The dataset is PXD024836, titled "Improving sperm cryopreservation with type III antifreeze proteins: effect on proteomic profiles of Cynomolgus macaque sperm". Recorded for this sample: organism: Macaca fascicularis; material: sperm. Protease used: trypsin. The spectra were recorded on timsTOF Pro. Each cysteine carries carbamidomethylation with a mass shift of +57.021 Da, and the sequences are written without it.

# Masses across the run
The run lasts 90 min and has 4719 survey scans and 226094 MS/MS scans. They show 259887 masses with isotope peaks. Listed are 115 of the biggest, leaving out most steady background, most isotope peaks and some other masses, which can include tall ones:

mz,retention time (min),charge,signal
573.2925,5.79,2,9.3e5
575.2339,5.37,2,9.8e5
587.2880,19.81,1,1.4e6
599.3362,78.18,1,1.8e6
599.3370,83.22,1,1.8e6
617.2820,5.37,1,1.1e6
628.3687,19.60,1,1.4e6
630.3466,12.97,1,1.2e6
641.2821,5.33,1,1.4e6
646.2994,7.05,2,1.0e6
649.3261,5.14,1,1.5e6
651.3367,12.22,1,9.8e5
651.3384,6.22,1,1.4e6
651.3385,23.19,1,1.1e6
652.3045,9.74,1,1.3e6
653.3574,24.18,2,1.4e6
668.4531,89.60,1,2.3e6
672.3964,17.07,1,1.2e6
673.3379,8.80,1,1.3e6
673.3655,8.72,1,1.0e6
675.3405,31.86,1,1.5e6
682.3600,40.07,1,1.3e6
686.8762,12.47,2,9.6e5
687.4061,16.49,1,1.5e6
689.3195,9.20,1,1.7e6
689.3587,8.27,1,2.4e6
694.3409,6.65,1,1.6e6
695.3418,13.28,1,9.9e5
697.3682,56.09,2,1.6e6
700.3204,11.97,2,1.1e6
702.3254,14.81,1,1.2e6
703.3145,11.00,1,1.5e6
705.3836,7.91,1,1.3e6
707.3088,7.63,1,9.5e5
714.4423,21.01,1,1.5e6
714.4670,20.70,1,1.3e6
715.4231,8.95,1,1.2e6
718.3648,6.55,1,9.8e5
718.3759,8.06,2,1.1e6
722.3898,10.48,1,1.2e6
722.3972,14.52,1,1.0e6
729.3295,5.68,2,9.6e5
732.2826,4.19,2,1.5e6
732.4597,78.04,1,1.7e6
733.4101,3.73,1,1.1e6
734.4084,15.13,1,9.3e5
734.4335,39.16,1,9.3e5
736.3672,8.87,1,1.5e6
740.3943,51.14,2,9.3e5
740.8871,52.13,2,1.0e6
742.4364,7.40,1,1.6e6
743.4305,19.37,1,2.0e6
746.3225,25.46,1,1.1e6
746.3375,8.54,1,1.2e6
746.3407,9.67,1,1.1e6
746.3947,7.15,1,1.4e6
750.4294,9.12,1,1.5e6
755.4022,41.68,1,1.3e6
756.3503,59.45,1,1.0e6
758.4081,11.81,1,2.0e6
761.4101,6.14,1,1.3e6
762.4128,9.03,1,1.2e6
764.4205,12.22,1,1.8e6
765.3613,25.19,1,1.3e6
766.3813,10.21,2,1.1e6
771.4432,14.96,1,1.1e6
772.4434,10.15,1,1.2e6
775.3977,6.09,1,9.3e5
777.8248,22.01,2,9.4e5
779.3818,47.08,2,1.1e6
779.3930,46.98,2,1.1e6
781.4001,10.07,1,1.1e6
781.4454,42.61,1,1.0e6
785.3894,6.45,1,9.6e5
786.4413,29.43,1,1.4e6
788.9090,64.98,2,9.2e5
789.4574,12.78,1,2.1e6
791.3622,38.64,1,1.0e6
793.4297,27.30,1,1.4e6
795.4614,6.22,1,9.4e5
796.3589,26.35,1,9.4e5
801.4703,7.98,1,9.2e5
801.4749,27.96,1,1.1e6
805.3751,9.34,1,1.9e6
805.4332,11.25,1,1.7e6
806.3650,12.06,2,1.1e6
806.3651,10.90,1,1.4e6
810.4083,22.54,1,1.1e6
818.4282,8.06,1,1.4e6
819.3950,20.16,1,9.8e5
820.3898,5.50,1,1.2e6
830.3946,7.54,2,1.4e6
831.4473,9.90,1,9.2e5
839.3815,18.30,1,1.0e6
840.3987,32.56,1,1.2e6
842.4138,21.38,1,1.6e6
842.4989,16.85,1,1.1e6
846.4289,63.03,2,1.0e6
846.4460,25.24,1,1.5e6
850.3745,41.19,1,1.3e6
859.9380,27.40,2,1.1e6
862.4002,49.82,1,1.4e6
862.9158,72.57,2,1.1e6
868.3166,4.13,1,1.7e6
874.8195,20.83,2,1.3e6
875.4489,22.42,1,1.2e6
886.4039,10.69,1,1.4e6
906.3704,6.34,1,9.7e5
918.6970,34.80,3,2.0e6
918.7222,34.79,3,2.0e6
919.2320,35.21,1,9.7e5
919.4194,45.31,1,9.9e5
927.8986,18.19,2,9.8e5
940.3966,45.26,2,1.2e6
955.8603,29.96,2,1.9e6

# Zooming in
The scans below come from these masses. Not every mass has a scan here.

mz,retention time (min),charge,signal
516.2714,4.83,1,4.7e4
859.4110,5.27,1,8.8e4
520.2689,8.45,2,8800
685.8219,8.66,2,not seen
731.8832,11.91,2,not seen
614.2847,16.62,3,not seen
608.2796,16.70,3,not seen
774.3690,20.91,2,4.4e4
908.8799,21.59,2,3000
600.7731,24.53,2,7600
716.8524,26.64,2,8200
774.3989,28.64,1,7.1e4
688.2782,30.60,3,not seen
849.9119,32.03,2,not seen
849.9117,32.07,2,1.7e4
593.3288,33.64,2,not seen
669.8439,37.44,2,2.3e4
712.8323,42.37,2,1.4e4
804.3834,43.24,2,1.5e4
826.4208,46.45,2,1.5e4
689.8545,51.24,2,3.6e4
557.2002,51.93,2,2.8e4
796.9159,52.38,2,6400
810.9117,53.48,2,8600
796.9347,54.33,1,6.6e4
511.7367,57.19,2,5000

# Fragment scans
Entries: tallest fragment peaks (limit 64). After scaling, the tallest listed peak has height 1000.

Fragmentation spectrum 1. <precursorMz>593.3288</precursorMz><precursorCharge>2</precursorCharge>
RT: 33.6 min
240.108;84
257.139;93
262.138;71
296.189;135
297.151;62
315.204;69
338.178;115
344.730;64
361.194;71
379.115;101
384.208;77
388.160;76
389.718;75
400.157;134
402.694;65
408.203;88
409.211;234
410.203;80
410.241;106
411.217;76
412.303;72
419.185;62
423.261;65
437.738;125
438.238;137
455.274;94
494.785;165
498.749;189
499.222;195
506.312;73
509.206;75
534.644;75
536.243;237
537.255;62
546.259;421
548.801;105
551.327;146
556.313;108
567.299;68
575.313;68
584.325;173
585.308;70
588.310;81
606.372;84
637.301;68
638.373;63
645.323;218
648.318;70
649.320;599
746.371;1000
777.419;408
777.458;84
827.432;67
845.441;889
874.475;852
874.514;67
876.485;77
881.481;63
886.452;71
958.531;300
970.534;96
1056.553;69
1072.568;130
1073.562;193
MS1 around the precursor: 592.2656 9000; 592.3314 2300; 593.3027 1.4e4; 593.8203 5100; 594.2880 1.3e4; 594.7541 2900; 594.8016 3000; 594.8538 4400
Fragment ions: 262.138 y2 +DK, 409.211 y3 +F, 546.259 y4 +H, 645.323 y5 +V, 746.371 y6 +T, 845.441 y7 +V, 958.531 y8 +L, 1072.568 y9 +N, 777.458 b7, 827.432 y7-18, 423.261 b4-17, 584.325 precursor-18^2, 338.178 internal TVH, 400.157 internal HFD, 499.222 internal VHFD
First choice: LNLVTVHFDK [99%]

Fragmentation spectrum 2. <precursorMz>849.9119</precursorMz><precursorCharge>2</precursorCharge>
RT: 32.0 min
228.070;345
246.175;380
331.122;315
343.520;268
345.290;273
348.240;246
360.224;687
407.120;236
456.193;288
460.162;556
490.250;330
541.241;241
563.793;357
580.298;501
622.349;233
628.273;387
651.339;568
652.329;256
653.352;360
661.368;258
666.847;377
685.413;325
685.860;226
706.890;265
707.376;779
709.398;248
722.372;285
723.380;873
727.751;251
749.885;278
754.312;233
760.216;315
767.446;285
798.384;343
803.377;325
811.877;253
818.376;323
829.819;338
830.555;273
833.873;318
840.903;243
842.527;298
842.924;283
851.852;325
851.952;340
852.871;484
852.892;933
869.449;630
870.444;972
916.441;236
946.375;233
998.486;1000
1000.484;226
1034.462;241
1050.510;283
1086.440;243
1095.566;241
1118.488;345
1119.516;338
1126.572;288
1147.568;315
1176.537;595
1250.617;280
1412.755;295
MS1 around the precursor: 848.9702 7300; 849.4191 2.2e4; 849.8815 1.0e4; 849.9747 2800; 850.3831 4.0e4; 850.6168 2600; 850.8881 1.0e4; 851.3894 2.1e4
Fragment ions: 246.175 y2 +VK, 360.224 y3 +N, 580.298 y5 +GY, 651.339 y6 +A, 722.372 y7 +A, 869.449 y8 +F, 998.486 y9 +E, 1126.572 y10 +K, 563.793 y10^2, 331.122 b3 +SNE, 460.162 b4 +E, 1119.516 b10, 1176.537 b11 +G, 840.903 precursor-18^2
First choice: SNEEIKEFAAGYNVK [99%]

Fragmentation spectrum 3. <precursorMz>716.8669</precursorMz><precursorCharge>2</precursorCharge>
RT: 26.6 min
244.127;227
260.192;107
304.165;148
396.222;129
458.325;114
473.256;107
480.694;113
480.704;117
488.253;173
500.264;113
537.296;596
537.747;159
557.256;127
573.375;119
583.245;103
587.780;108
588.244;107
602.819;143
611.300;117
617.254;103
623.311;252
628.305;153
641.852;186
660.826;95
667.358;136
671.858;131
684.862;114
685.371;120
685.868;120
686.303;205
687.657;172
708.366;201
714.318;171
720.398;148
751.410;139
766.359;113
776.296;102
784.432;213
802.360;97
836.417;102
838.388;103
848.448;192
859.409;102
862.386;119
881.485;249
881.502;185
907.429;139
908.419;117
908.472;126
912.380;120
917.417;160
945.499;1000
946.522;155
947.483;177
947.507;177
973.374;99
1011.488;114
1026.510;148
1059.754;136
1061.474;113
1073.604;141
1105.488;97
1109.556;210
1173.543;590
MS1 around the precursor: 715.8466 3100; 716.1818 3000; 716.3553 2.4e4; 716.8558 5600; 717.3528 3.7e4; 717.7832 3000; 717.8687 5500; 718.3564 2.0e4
Fragment ions: 260.192 y2 +LK, 458.325 y4 +VV, 848.448 y7 +EM[Oxidation]N, 945.499 y8 +P, 473.256 y8^2, 1073.604 y9 +K, 537.296 y9^2, 488.253 b4, 537.747 b9^2, 1173.543 b10 +V, 881.502 y8-64, 1109.556 b10-64, 708.366 precursor-17^2
First choice: LMDKPEM[Oxidation]NVVLK [90%]

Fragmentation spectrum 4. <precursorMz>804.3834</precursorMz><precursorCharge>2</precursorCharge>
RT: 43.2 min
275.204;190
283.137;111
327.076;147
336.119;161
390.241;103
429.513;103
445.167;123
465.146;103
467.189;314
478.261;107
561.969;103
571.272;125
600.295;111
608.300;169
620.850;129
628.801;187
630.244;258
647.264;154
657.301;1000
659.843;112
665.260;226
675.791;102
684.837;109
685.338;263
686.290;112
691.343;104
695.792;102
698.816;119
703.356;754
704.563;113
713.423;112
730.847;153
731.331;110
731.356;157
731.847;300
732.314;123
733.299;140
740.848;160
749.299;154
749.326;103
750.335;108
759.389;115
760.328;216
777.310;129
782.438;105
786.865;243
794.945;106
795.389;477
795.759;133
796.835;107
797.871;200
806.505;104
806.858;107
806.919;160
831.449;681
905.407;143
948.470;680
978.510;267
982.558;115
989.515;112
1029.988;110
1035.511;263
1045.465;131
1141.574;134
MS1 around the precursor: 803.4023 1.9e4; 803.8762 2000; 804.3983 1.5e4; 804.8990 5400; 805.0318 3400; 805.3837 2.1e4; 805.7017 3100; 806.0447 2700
Fragment ions: 275.204 y2 +KK, 703.356 y6, 831.449 y7 +K, 978.510 y8 +F, 1141.574 y9 +Y, 628.801 y10^2 +D, 657.301 y11^2 +G, 730.847 y12^2 +F, 467.189 b4, 630.244 b5 +Y, 777.310 b6 +F, 905.407 b7 +K, 731.331 b12^2, 685.338 y6-18, 795.389 precursor-18^2
First choice: FFGDYFKPESDKK [99%]

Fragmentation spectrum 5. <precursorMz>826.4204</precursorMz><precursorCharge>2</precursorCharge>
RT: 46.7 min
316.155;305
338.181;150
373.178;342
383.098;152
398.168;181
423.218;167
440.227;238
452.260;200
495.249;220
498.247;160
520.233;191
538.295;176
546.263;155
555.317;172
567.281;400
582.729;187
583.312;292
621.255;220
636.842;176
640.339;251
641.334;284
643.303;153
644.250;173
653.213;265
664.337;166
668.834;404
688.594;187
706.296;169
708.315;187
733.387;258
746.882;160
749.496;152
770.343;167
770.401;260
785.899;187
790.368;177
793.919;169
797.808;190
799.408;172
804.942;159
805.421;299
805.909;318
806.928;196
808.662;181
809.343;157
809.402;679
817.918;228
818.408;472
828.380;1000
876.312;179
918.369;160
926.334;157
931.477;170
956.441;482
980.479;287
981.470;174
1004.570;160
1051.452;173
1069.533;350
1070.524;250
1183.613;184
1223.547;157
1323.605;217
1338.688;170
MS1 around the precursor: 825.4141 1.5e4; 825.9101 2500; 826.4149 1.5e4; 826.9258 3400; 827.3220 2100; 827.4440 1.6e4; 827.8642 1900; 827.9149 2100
Fragment ions: 338.181 y2 +YR, 567.281 y4 +QT, 809.402 y6 +EL, 956.441 y7 +M[Oxidation], 1069.533 y8 +L, 640.339 y10^2 +PI, 668.834 y11^2 +G, 316.155 b3 +SGK[Carbamyl], 373.178 b4 +G, 583.312 b6 +PI, 636.842 y11-64^2, 555.317 a6, 817.918 precursor-17^2
First choice: SGK[Carbamyl]GPILM[Oxidation]ELQTYR [40%] or something else [60%]

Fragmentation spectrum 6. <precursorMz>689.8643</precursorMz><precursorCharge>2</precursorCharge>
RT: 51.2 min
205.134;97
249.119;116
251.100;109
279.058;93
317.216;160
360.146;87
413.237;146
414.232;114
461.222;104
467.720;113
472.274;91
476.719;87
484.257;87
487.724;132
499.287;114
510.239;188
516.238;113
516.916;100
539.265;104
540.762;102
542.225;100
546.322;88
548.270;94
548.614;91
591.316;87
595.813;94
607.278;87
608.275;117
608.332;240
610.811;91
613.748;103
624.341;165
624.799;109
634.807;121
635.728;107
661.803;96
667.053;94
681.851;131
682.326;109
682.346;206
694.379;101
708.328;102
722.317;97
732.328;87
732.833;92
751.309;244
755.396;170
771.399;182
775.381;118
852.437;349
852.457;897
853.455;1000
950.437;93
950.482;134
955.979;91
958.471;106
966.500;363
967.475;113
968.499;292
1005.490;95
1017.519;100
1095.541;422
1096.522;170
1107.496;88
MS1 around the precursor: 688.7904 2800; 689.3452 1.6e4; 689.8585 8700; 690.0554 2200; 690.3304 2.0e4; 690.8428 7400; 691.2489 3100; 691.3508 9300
Fragment ions: 317.216 y3 +AVK, 608.332 y5 +YQ, 755.396 y6 +F, 852.457 y7 +P, 966.500 y8 +N, 1095.541 y9 +E, 548.270 y9^2, 413.237 b4, 771.399 b7 +NPF, 591.316 y5-17, 539.265 y9-18^2, 595.813 y10-18^2
First choice: LGIENPFYQAVK [99%]

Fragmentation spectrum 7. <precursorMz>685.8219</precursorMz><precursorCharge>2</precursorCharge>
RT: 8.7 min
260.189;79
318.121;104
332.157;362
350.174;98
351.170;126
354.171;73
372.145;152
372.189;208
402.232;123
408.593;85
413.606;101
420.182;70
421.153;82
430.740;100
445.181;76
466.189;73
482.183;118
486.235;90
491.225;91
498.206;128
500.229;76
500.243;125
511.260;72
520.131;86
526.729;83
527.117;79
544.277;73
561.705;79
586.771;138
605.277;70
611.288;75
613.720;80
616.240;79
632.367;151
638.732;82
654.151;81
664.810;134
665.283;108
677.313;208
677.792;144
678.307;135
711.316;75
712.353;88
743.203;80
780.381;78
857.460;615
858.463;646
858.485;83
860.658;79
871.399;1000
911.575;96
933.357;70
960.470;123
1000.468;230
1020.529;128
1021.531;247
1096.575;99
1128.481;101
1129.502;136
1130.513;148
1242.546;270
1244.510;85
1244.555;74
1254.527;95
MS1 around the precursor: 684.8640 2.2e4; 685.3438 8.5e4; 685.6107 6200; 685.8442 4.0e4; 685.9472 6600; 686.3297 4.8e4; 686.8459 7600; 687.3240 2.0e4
Fragment ions: 498.206 y3 +YCR, 611.288 y4 +L, 871.399 y6 +PY, 500.229 y7^2 +Q, 1128.481 y8 +E, 1242.546 y9 +N, 372.189 b3 +KNE, 500.243 b4 +Q, 318.121 y2-17, 354.171 b3-18, 677.313 precursor-17^2, 372.145 internal NEQ
First choice: KNEQPYLYCR [99%]

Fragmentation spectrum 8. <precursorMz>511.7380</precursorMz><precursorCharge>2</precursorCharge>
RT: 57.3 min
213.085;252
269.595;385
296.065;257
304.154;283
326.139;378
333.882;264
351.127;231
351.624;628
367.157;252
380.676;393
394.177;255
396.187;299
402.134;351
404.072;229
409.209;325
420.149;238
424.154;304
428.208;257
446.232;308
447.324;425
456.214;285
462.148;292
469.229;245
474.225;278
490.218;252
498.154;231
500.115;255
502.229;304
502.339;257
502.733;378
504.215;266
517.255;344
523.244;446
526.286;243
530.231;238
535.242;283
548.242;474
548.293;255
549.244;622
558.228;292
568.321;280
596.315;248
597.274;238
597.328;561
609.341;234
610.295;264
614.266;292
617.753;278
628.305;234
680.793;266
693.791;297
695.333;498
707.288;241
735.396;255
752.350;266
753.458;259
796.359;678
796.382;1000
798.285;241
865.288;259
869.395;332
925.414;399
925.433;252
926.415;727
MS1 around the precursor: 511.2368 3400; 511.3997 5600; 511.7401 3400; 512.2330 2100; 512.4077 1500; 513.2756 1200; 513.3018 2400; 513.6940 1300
Fragment ions: 409.209 y3 +FDK, 523.244 y4 +N, 695.333 y6 +TA, 796.382 y7 +T, 925.433 y8 +E, 614.266 b6, 502.733 precursor-18^2
First choice: PETTANFDK [98%]

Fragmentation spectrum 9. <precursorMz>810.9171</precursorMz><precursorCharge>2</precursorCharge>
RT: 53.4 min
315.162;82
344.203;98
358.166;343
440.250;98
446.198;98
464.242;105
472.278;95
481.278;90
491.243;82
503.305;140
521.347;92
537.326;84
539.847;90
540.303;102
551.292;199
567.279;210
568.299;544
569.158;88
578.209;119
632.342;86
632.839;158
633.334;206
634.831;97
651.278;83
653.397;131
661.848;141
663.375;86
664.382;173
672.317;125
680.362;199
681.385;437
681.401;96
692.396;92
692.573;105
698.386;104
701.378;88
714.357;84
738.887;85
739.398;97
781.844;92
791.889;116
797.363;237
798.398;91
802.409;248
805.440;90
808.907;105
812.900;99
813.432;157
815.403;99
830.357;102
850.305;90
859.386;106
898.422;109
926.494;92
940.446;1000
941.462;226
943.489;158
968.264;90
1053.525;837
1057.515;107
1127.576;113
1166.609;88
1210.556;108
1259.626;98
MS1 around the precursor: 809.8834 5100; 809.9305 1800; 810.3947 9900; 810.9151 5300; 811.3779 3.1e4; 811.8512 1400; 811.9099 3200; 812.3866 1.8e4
Fragment ions: none
First choice: no reliable match

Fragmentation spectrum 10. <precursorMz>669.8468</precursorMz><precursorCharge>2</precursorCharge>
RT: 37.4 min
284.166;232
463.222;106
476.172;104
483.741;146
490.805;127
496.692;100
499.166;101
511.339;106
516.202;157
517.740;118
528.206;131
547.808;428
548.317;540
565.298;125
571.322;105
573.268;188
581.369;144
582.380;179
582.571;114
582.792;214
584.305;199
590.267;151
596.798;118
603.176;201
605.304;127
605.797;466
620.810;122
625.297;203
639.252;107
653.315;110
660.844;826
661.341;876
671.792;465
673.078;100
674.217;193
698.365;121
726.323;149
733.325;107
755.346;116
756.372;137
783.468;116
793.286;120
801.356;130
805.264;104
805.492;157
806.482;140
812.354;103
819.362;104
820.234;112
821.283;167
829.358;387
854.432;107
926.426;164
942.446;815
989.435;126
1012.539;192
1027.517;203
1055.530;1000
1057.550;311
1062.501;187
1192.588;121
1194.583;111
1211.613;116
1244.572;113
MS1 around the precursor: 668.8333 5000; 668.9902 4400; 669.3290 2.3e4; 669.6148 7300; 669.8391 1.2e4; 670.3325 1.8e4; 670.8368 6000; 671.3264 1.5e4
Fragment ions: 581.369 y5, 516.202 b4, 829.358 b7 +IEA, 942.446 b8 +L, 1055.530 b9 +L, 1192.588 b10 +H, 596.798 b10^2, 805.492 y7-18, 660.844 precursor-18^2, 661.341 precursor-17^2
First choice: EDDRIEALLHK [98%]

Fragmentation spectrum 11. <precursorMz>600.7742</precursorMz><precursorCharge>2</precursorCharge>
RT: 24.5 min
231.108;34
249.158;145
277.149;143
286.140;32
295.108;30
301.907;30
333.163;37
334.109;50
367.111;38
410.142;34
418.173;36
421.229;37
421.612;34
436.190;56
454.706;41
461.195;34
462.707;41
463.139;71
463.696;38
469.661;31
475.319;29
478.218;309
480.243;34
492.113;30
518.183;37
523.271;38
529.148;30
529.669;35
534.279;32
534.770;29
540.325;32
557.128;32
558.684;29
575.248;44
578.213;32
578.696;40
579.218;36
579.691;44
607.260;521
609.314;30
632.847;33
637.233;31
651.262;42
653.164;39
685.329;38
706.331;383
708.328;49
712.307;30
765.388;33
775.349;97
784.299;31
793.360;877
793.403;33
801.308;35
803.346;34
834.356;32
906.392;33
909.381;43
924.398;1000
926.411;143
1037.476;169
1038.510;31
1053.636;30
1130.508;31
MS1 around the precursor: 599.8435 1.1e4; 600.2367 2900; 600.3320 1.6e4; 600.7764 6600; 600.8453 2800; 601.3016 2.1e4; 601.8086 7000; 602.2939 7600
Fragment ions: 478.218 y4, 607.260 y5 +E, 706.331 y6 +V, 793.360 y7 +S, 924.398 y8 +M, 462.707 y8^2, 1037.476 y9 +L, 277.149 b2 +YL, 461.195 y4-17, 775.349 y7-18, 906.392 y8-18, 249.158 a2
First choice: YLMSVESSER [99%]

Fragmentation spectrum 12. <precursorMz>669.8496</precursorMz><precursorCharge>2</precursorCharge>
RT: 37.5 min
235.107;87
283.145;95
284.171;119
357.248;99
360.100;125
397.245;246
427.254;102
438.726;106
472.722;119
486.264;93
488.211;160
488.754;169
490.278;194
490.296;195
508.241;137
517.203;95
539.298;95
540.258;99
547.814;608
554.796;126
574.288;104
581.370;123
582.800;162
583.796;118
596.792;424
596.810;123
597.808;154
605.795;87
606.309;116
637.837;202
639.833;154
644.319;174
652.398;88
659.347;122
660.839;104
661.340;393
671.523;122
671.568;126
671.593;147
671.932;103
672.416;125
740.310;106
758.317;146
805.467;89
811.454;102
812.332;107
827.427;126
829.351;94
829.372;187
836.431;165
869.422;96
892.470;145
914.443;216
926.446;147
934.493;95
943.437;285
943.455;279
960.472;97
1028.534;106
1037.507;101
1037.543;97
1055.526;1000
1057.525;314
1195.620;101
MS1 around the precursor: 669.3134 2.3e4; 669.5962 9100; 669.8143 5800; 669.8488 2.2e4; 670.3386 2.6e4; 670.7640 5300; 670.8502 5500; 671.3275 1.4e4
Same precursor as scan 10 and at about the same time. The peaks in common include scan 10's b7, b9, b10^2 and y5.
Fragment ions: 284.171 y2 +HK, 397.245 y3 +L, 581.370 y5 +AL, 490.296 y8^2 +RIE, 547.814 y9^2 +D, 360.100 b3 +EDD, 758.317 b6 +RIE, 829.372 b7 +A, 1055.526 b9 +LL, 596.810 b10^2 +H, 539.298 y9-17^2, 740.310 b6-18, 812.332 b7-17, 1037.543 b9-18, 660.839 precursor-18^2, 661.340 precursor-17^2, 427.254 internal IEAL
First choice: EDDRIEALLHK [99%]

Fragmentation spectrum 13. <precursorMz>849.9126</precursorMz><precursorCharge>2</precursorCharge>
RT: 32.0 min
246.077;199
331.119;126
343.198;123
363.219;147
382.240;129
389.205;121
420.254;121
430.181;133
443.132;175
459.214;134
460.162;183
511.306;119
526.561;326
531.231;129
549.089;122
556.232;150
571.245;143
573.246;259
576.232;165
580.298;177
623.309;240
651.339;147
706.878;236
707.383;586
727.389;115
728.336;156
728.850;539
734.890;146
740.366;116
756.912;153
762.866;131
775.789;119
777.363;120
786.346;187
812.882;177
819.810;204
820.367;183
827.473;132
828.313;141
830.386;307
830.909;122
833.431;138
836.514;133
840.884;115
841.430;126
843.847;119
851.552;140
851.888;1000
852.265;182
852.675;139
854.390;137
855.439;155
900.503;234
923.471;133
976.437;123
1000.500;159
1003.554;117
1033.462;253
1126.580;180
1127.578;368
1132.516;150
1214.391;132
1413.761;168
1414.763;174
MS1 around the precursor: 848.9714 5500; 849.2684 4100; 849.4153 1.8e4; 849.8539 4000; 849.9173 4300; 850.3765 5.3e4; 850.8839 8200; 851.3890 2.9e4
Same precursor as scan 2 and at about the same time. The peaks in common include scan 2's b3, b4, y5, y6 and y10.
Fragment ions: 580.298 y5, 651.339 y6 +A, 1126.580 y10, 331.119 b3 +SNE, 460.162 b4 +E, 573.246 b5 +I, 830.386 b7 +KE, 343.198 y3-17, 740.366 y13-18^2, 443.132 b4-17
First choice: SNEEIKEFAAGYNVK [75%] or something else [25%]

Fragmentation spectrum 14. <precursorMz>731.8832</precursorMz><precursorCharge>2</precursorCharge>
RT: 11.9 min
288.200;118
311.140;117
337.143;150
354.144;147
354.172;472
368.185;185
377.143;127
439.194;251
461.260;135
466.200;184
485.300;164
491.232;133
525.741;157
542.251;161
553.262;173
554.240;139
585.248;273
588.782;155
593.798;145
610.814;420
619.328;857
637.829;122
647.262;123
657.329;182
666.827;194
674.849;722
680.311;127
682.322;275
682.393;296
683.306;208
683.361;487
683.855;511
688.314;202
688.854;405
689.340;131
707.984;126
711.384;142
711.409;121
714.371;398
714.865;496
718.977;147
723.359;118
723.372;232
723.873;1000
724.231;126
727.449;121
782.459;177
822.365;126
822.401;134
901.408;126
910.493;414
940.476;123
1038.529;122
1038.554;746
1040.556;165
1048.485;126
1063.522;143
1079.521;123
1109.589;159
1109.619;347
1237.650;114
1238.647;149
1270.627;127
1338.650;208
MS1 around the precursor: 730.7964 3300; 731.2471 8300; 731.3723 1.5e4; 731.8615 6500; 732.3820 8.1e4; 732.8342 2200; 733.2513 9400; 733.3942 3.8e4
Fragment ions: 288.200 y2 +LR, 682.393 y5 +HEK, 910.493 y7 +EV, 1038.554 y8 +Q, 1109.589 y9 +A, 1237.650 y10 +Q, 619.328 y10^2, 683.361 y11^2 +Q, 354.172 b3 +PQQ, 553.262 b5 +AQ, 610.814 y10-17^2, 674.849 y11-17^2, 337.143 b3-17, 901.408 b8-17, 1270.627 b11-18, 723.372 precursor-17^2, 1238.647 y10 M+1
First choice: PQQAQEVHEKLR [99%]

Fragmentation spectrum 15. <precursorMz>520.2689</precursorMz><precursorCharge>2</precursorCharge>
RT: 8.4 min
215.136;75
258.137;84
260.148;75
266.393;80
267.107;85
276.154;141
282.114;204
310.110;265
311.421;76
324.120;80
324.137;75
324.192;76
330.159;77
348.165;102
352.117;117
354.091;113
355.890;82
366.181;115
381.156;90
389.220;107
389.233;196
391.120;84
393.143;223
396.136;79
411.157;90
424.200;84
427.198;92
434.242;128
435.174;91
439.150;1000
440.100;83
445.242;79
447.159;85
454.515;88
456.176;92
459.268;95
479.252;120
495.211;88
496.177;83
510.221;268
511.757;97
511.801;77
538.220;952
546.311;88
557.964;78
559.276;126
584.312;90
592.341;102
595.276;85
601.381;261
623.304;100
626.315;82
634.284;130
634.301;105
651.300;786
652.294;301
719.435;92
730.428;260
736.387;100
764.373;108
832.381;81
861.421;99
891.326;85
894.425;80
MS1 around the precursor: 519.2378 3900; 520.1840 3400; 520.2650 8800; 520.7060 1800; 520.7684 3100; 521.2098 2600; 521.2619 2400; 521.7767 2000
Fragment ions: 276.154 y2 +EK, 389.233 y3 +L, 601.381 y5 +VI, 730.428 y6 +E, 434.242 y7^2 +H, 310.110 b3 +DGH, 439.150 b4 +E, 538.220 b5 +V, 651.300 b6 +I, 764.373 b7 +L, 258.137 y2-18, 282.114 a3, 411.157 a4, 510.221 a5, 623.304 a6, 736.387 a7, 511.757 precursor-17^2, 267.107 internal HE, 479.252 internal HEVI
First choice: DGHEVILEK [99%]

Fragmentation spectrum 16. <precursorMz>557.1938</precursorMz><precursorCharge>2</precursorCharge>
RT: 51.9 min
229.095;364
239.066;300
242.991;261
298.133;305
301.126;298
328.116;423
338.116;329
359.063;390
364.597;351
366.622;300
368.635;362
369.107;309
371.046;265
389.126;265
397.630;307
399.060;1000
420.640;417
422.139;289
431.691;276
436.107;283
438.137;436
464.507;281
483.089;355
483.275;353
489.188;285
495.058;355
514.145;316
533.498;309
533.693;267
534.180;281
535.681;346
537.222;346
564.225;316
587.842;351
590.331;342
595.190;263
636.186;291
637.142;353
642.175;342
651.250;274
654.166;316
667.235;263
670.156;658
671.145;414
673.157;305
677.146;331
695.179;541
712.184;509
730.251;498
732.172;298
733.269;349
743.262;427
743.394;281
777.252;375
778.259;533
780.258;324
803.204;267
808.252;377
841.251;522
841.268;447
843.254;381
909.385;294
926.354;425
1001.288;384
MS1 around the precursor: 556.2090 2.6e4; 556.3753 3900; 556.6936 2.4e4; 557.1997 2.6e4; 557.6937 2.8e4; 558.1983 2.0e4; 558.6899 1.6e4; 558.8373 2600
Fragment ions: none
First choice: no confident match

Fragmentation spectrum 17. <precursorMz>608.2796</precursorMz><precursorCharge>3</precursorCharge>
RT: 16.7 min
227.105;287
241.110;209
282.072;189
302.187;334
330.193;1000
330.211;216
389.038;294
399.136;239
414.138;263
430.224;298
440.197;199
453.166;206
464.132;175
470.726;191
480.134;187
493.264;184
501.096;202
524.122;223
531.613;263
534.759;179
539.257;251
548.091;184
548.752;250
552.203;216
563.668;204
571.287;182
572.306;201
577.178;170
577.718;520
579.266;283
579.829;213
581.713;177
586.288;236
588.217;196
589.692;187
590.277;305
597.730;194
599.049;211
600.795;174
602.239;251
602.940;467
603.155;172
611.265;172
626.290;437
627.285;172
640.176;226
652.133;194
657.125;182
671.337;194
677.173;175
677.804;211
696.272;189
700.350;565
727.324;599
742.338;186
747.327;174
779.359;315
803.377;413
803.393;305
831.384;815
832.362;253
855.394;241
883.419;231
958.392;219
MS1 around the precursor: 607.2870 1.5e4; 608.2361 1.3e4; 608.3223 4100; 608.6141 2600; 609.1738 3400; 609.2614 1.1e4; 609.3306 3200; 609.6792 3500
Fragment ions: none
First choice: unidentified

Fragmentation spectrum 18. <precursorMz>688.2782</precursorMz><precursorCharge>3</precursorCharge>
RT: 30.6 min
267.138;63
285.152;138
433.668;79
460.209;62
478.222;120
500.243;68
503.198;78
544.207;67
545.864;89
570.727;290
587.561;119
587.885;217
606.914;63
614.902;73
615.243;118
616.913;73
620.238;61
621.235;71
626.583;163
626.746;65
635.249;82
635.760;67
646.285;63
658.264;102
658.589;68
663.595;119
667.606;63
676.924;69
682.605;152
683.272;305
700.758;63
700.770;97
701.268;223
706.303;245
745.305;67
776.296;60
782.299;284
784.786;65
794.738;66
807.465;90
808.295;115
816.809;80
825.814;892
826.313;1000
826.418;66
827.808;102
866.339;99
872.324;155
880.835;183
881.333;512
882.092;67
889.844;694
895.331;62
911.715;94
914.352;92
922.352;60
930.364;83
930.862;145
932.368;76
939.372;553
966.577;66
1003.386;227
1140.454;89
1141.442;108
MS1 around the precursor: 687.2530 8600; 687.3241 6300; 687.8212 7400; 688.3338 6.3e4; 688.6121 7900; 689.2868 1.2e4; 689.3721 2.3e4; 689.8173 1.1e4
Fragment ions: 478.222 y4, 706.303 y6 +NN, 866.339 y7 +C, 433.668 y7^2, 1003.386 y8 +H, 1140.454 y9 +H, 570.727 y9^2, 635.249 y10^2 +E, 700.770 y11^2 +M, 782.299 y12^2 +Y, 825.814 y13^2 +S, 889.844 y14^2 +Q, 939.372 y15^2 +V, 626.583 y15^3, 285.152 b3 +GQV, 500.243 b5 +QS, 460.209 y4-18, 626.746 y10-17^2, 816.809 y13-18^2, 880.835 y14-18^2, 881.333 y14-17^2, 930.364 y15-18^2, 930.862 y15-17^2, 267.138 b3-18, 646.285 b6-17, 784.786 b13-17^2, 827.808 b14-18^2, 682.605 precursor-17^3, 826.313 y13^2 M+1
First choice: GQVQSYMEHHCNNSTDR [99%]

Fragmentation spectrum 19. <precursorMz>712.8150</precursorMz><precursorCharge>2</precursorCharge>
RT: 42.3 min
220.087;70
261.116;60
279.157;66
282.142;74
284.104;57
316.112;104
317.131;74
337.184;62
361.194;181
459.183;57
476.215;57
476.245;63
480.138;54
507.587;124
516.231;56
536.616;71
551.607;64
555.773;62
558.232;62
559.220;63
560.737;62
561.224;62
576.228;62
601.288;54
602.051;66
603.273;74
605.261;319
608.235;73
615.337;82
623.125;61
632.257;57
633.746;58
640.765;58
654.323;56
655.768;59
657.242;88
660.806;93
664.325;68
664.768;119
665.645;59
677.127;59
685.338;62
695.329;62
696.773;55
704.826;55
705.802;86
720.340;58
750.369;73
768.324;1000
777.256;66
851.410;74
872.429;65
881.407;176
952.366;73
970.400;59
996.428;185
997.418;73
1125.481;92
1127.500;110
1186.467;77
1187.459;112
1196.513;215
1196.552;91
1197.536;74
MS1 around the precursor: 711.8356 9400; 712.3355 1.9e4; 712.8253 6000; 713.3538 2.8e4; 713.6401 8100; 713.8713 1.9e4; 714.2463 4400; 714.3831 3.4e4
Fragment ions: 361.194 y2 +WR, 476.215 y3 +D, 605.261 y4 +E, 768.324 y5 +Y, 881.407 y6 +I, 996.428 y7 +D, 1125.481 y8 +E, 1196.513 y9 +A, 282.142 b3-18, 316.112 internal AED
First choice: EVAEDIYEDWR [99%]

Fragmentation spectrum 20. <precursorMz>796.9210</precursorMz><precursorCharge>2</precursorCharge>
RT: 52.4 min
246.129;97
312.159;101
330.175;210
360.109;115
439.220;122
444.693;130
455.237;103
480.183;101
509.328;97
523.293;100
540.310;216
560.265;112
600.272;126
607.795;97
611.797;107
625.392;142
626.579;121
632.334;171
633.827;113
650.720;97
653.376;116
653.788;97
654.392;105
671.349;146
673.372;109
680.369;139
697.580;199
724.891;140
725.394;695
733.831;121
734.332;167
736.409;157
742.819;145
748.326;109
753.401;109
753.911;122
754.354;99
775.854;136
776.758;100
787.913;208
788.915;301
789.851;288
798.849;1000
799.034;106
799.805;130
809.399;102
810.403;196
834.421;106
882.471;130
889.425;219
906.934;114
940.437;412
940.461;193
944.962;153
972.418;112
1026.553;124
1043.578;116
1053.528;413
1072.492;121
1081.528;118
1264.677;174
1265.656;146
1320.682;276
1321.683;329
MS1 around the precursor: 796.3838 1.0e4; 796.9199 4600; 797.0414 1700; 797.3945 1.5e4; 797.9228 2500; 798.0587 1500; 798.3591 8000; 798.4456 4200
Fragment ions: 439.220 y3 +TYR, 680.369 y5 +LQ, 809.399 y6 +E, 940.437 y7 +M, 1053.528 y8 +L, 632.334 y10^2 +PI, 1320.682 y11 +G, 724.891 y12^2 +K, 753.401 y13^2 +G, 330.175 b4, 540.310 b6 +PI, 1026.553 b10, 312.159 b4-18, 787.913 precursor-18^2, 1321.683 y11 M+1
First choice: SGKGPILMELQTYR [99%]

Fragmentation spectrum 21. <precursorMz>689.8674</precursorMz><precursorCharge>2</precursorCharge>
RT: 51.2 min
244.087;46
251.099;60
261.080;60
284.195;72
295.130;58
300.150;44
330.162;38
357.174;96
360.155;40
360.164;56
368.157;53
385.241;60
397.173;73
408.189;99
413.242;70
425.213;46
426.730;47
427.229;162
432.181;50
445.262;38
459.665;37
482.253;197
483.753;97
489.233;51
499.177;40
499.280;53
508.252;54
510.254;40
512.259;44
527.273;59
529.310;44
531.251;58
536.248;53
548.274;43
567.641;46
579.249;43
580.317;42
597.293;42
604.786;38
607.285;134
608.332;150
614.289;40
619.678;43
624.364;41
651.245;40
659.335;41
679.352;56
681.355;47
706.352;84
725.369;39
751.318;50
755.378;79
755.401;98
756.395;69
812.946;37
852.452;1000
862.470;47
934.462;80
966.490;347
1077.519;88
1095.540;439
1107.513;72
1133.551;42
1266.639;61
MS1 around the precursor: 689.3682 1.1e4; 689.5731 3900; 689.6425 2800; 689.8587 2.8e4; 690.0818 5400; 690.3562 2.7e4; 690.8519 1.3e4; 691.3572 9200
The same precursor as scan 6 and at about the same time. Shared peaks include scan 6's b4, y5, y6, y7, y8, y9 and y9^2.
Fragment ions: 608.332 y5, 755.401 y6 +F, 852.452 y7 +P, 426.730 y7^2, 966.490 y8 +N, 483.753 y8^2, 1095.540 y9 +E, 548.274 y9^2, 284.195 b3 +LGI, 413.242 b4 +E, 527.273 b5 +N, 934.462 b8 +PFY, 1133.551 b10 +QA, 1077.519 y9-18, 510.254 b5-17, 385.241 a4, 499.280 a5, 681.355 precursor-17^2, 300.150 internal GIE, 357.174 internal IEN, 408.189 internal PFY, 536.248 internal PFYQ, 607.285 internal PFYQA, 706.352 internal PFYQAV
First choice: LGIENPFYQAVK [99%]

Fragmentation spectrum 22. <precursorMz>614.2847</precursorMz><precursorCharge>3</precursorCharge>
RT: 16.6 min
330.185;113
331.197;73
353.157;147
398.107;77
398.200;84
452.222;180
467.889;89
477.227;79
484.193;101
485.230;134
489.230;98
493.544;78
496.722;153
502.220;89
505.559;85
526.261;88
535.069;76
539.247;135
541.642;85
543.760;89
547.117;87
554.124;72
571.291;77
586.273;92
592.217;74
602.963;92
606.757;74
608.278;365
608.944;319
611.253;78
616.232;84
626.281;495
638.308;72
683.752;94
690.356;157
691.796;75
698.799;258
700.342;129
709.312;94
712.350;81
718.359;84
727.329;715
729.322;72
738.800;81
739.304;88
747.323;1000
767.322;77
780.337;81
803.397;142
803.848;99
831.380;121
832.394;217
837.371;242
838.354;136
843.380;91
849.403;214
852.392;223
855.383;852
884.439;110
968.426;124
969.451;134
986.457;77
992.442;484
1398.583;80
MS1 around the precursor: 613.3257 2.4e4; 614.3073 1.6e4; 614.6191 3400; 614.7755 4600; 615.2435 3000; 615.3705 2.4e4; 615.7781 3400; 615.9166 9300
Fragment ions: 452.222 y4, 539.247 y5 +S, 626.281 y6 +S, 727.329 y7 +T, 855.383 y8 +Q, 992.442 y9 +H, 496.722 y9^2, 698.799 y12^2 +WSM, 747.323 y13^2 +P, 852.392 y15^2 +PL, 718.359 b6, 849.403 b7 +M, 986.457 b8 +H, 608.278 b10^2 +QT, 709.312 y7-18, 837.371 y8-18, 838.354 y8-17, 843.380 y15-18^2, 330.185 b3-18, 700.342 b6-18, 831.380 b7-18, 484.193 internal SMHQ, 767.322 internal PWSMHQ
First choice: HPLPWSMHQTSSGYGR [99%]

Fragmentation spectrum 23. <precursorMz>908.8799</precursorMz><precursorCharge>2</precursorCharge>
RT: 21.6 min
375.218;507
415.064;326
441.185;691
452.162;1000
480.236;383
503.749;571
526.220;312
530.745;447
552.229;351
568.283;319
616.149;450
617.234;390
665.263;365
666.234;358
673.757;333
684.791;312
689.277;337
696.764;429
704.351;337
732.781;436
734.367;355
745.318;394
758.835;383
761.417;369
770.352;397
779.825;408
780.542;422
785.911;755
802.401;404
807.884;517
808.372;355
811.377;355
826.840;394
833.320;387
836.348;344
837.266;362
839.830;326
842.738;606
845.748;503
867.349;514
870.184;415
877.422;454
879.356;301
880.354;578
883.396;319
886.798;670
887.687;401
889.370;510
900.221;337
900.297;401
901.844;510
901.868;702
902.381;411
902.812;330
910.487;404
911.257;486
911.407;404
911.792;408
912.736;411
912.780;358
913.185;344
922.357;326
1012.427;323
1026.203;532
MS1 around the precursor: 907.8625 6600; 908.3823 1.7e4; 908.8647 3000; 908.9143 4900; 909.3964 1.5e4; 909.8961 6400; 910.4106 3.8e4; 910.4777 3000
Fragment ions: none
First choice: not identified

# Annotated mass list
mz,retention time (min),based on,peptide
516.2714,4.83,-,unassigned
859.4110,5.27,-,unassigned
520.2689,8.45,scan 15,DGHEVILEK
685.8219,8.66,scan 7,KNEQPYLYCR
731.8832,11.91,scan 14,PQQAQEVHEKLR
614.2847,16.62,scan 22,HPLPWSMHQTSSGYGR
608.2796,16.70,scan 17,unassigned
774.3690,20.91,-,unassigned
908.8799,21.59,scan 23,unassigned
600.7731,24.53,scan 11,YLMSVESSER
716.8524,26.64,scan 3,LMDKPEM[Oxidation]NVVLK
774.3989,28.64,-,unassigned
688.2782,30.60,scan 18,GQVQSYMEHHCNNSTDR
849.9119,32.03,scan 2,SNEEIKEFAAGYNVK
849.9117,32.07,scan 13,SNEEIKEFAAGYNVK (uncertain)
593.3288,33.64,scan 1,LNLVTVHFDK
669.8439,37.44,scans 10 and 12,EDDRIEALLHK
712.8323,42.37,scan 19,EVAEDIYEDWR
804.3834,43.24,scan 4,FFGDYFKPESDKK
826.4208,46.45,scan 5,SGK[Carbamyl]GPILM[Oxidation]ELQTYR (only a guess)
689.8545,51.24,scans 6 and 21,LGIENPFYQAVK
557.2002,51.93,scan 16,unassigned
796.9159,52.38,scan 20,SGKGPILMELQTYR
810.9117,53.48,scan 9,unassigned
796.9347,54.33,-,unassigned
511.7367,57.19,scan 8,PETTANFDK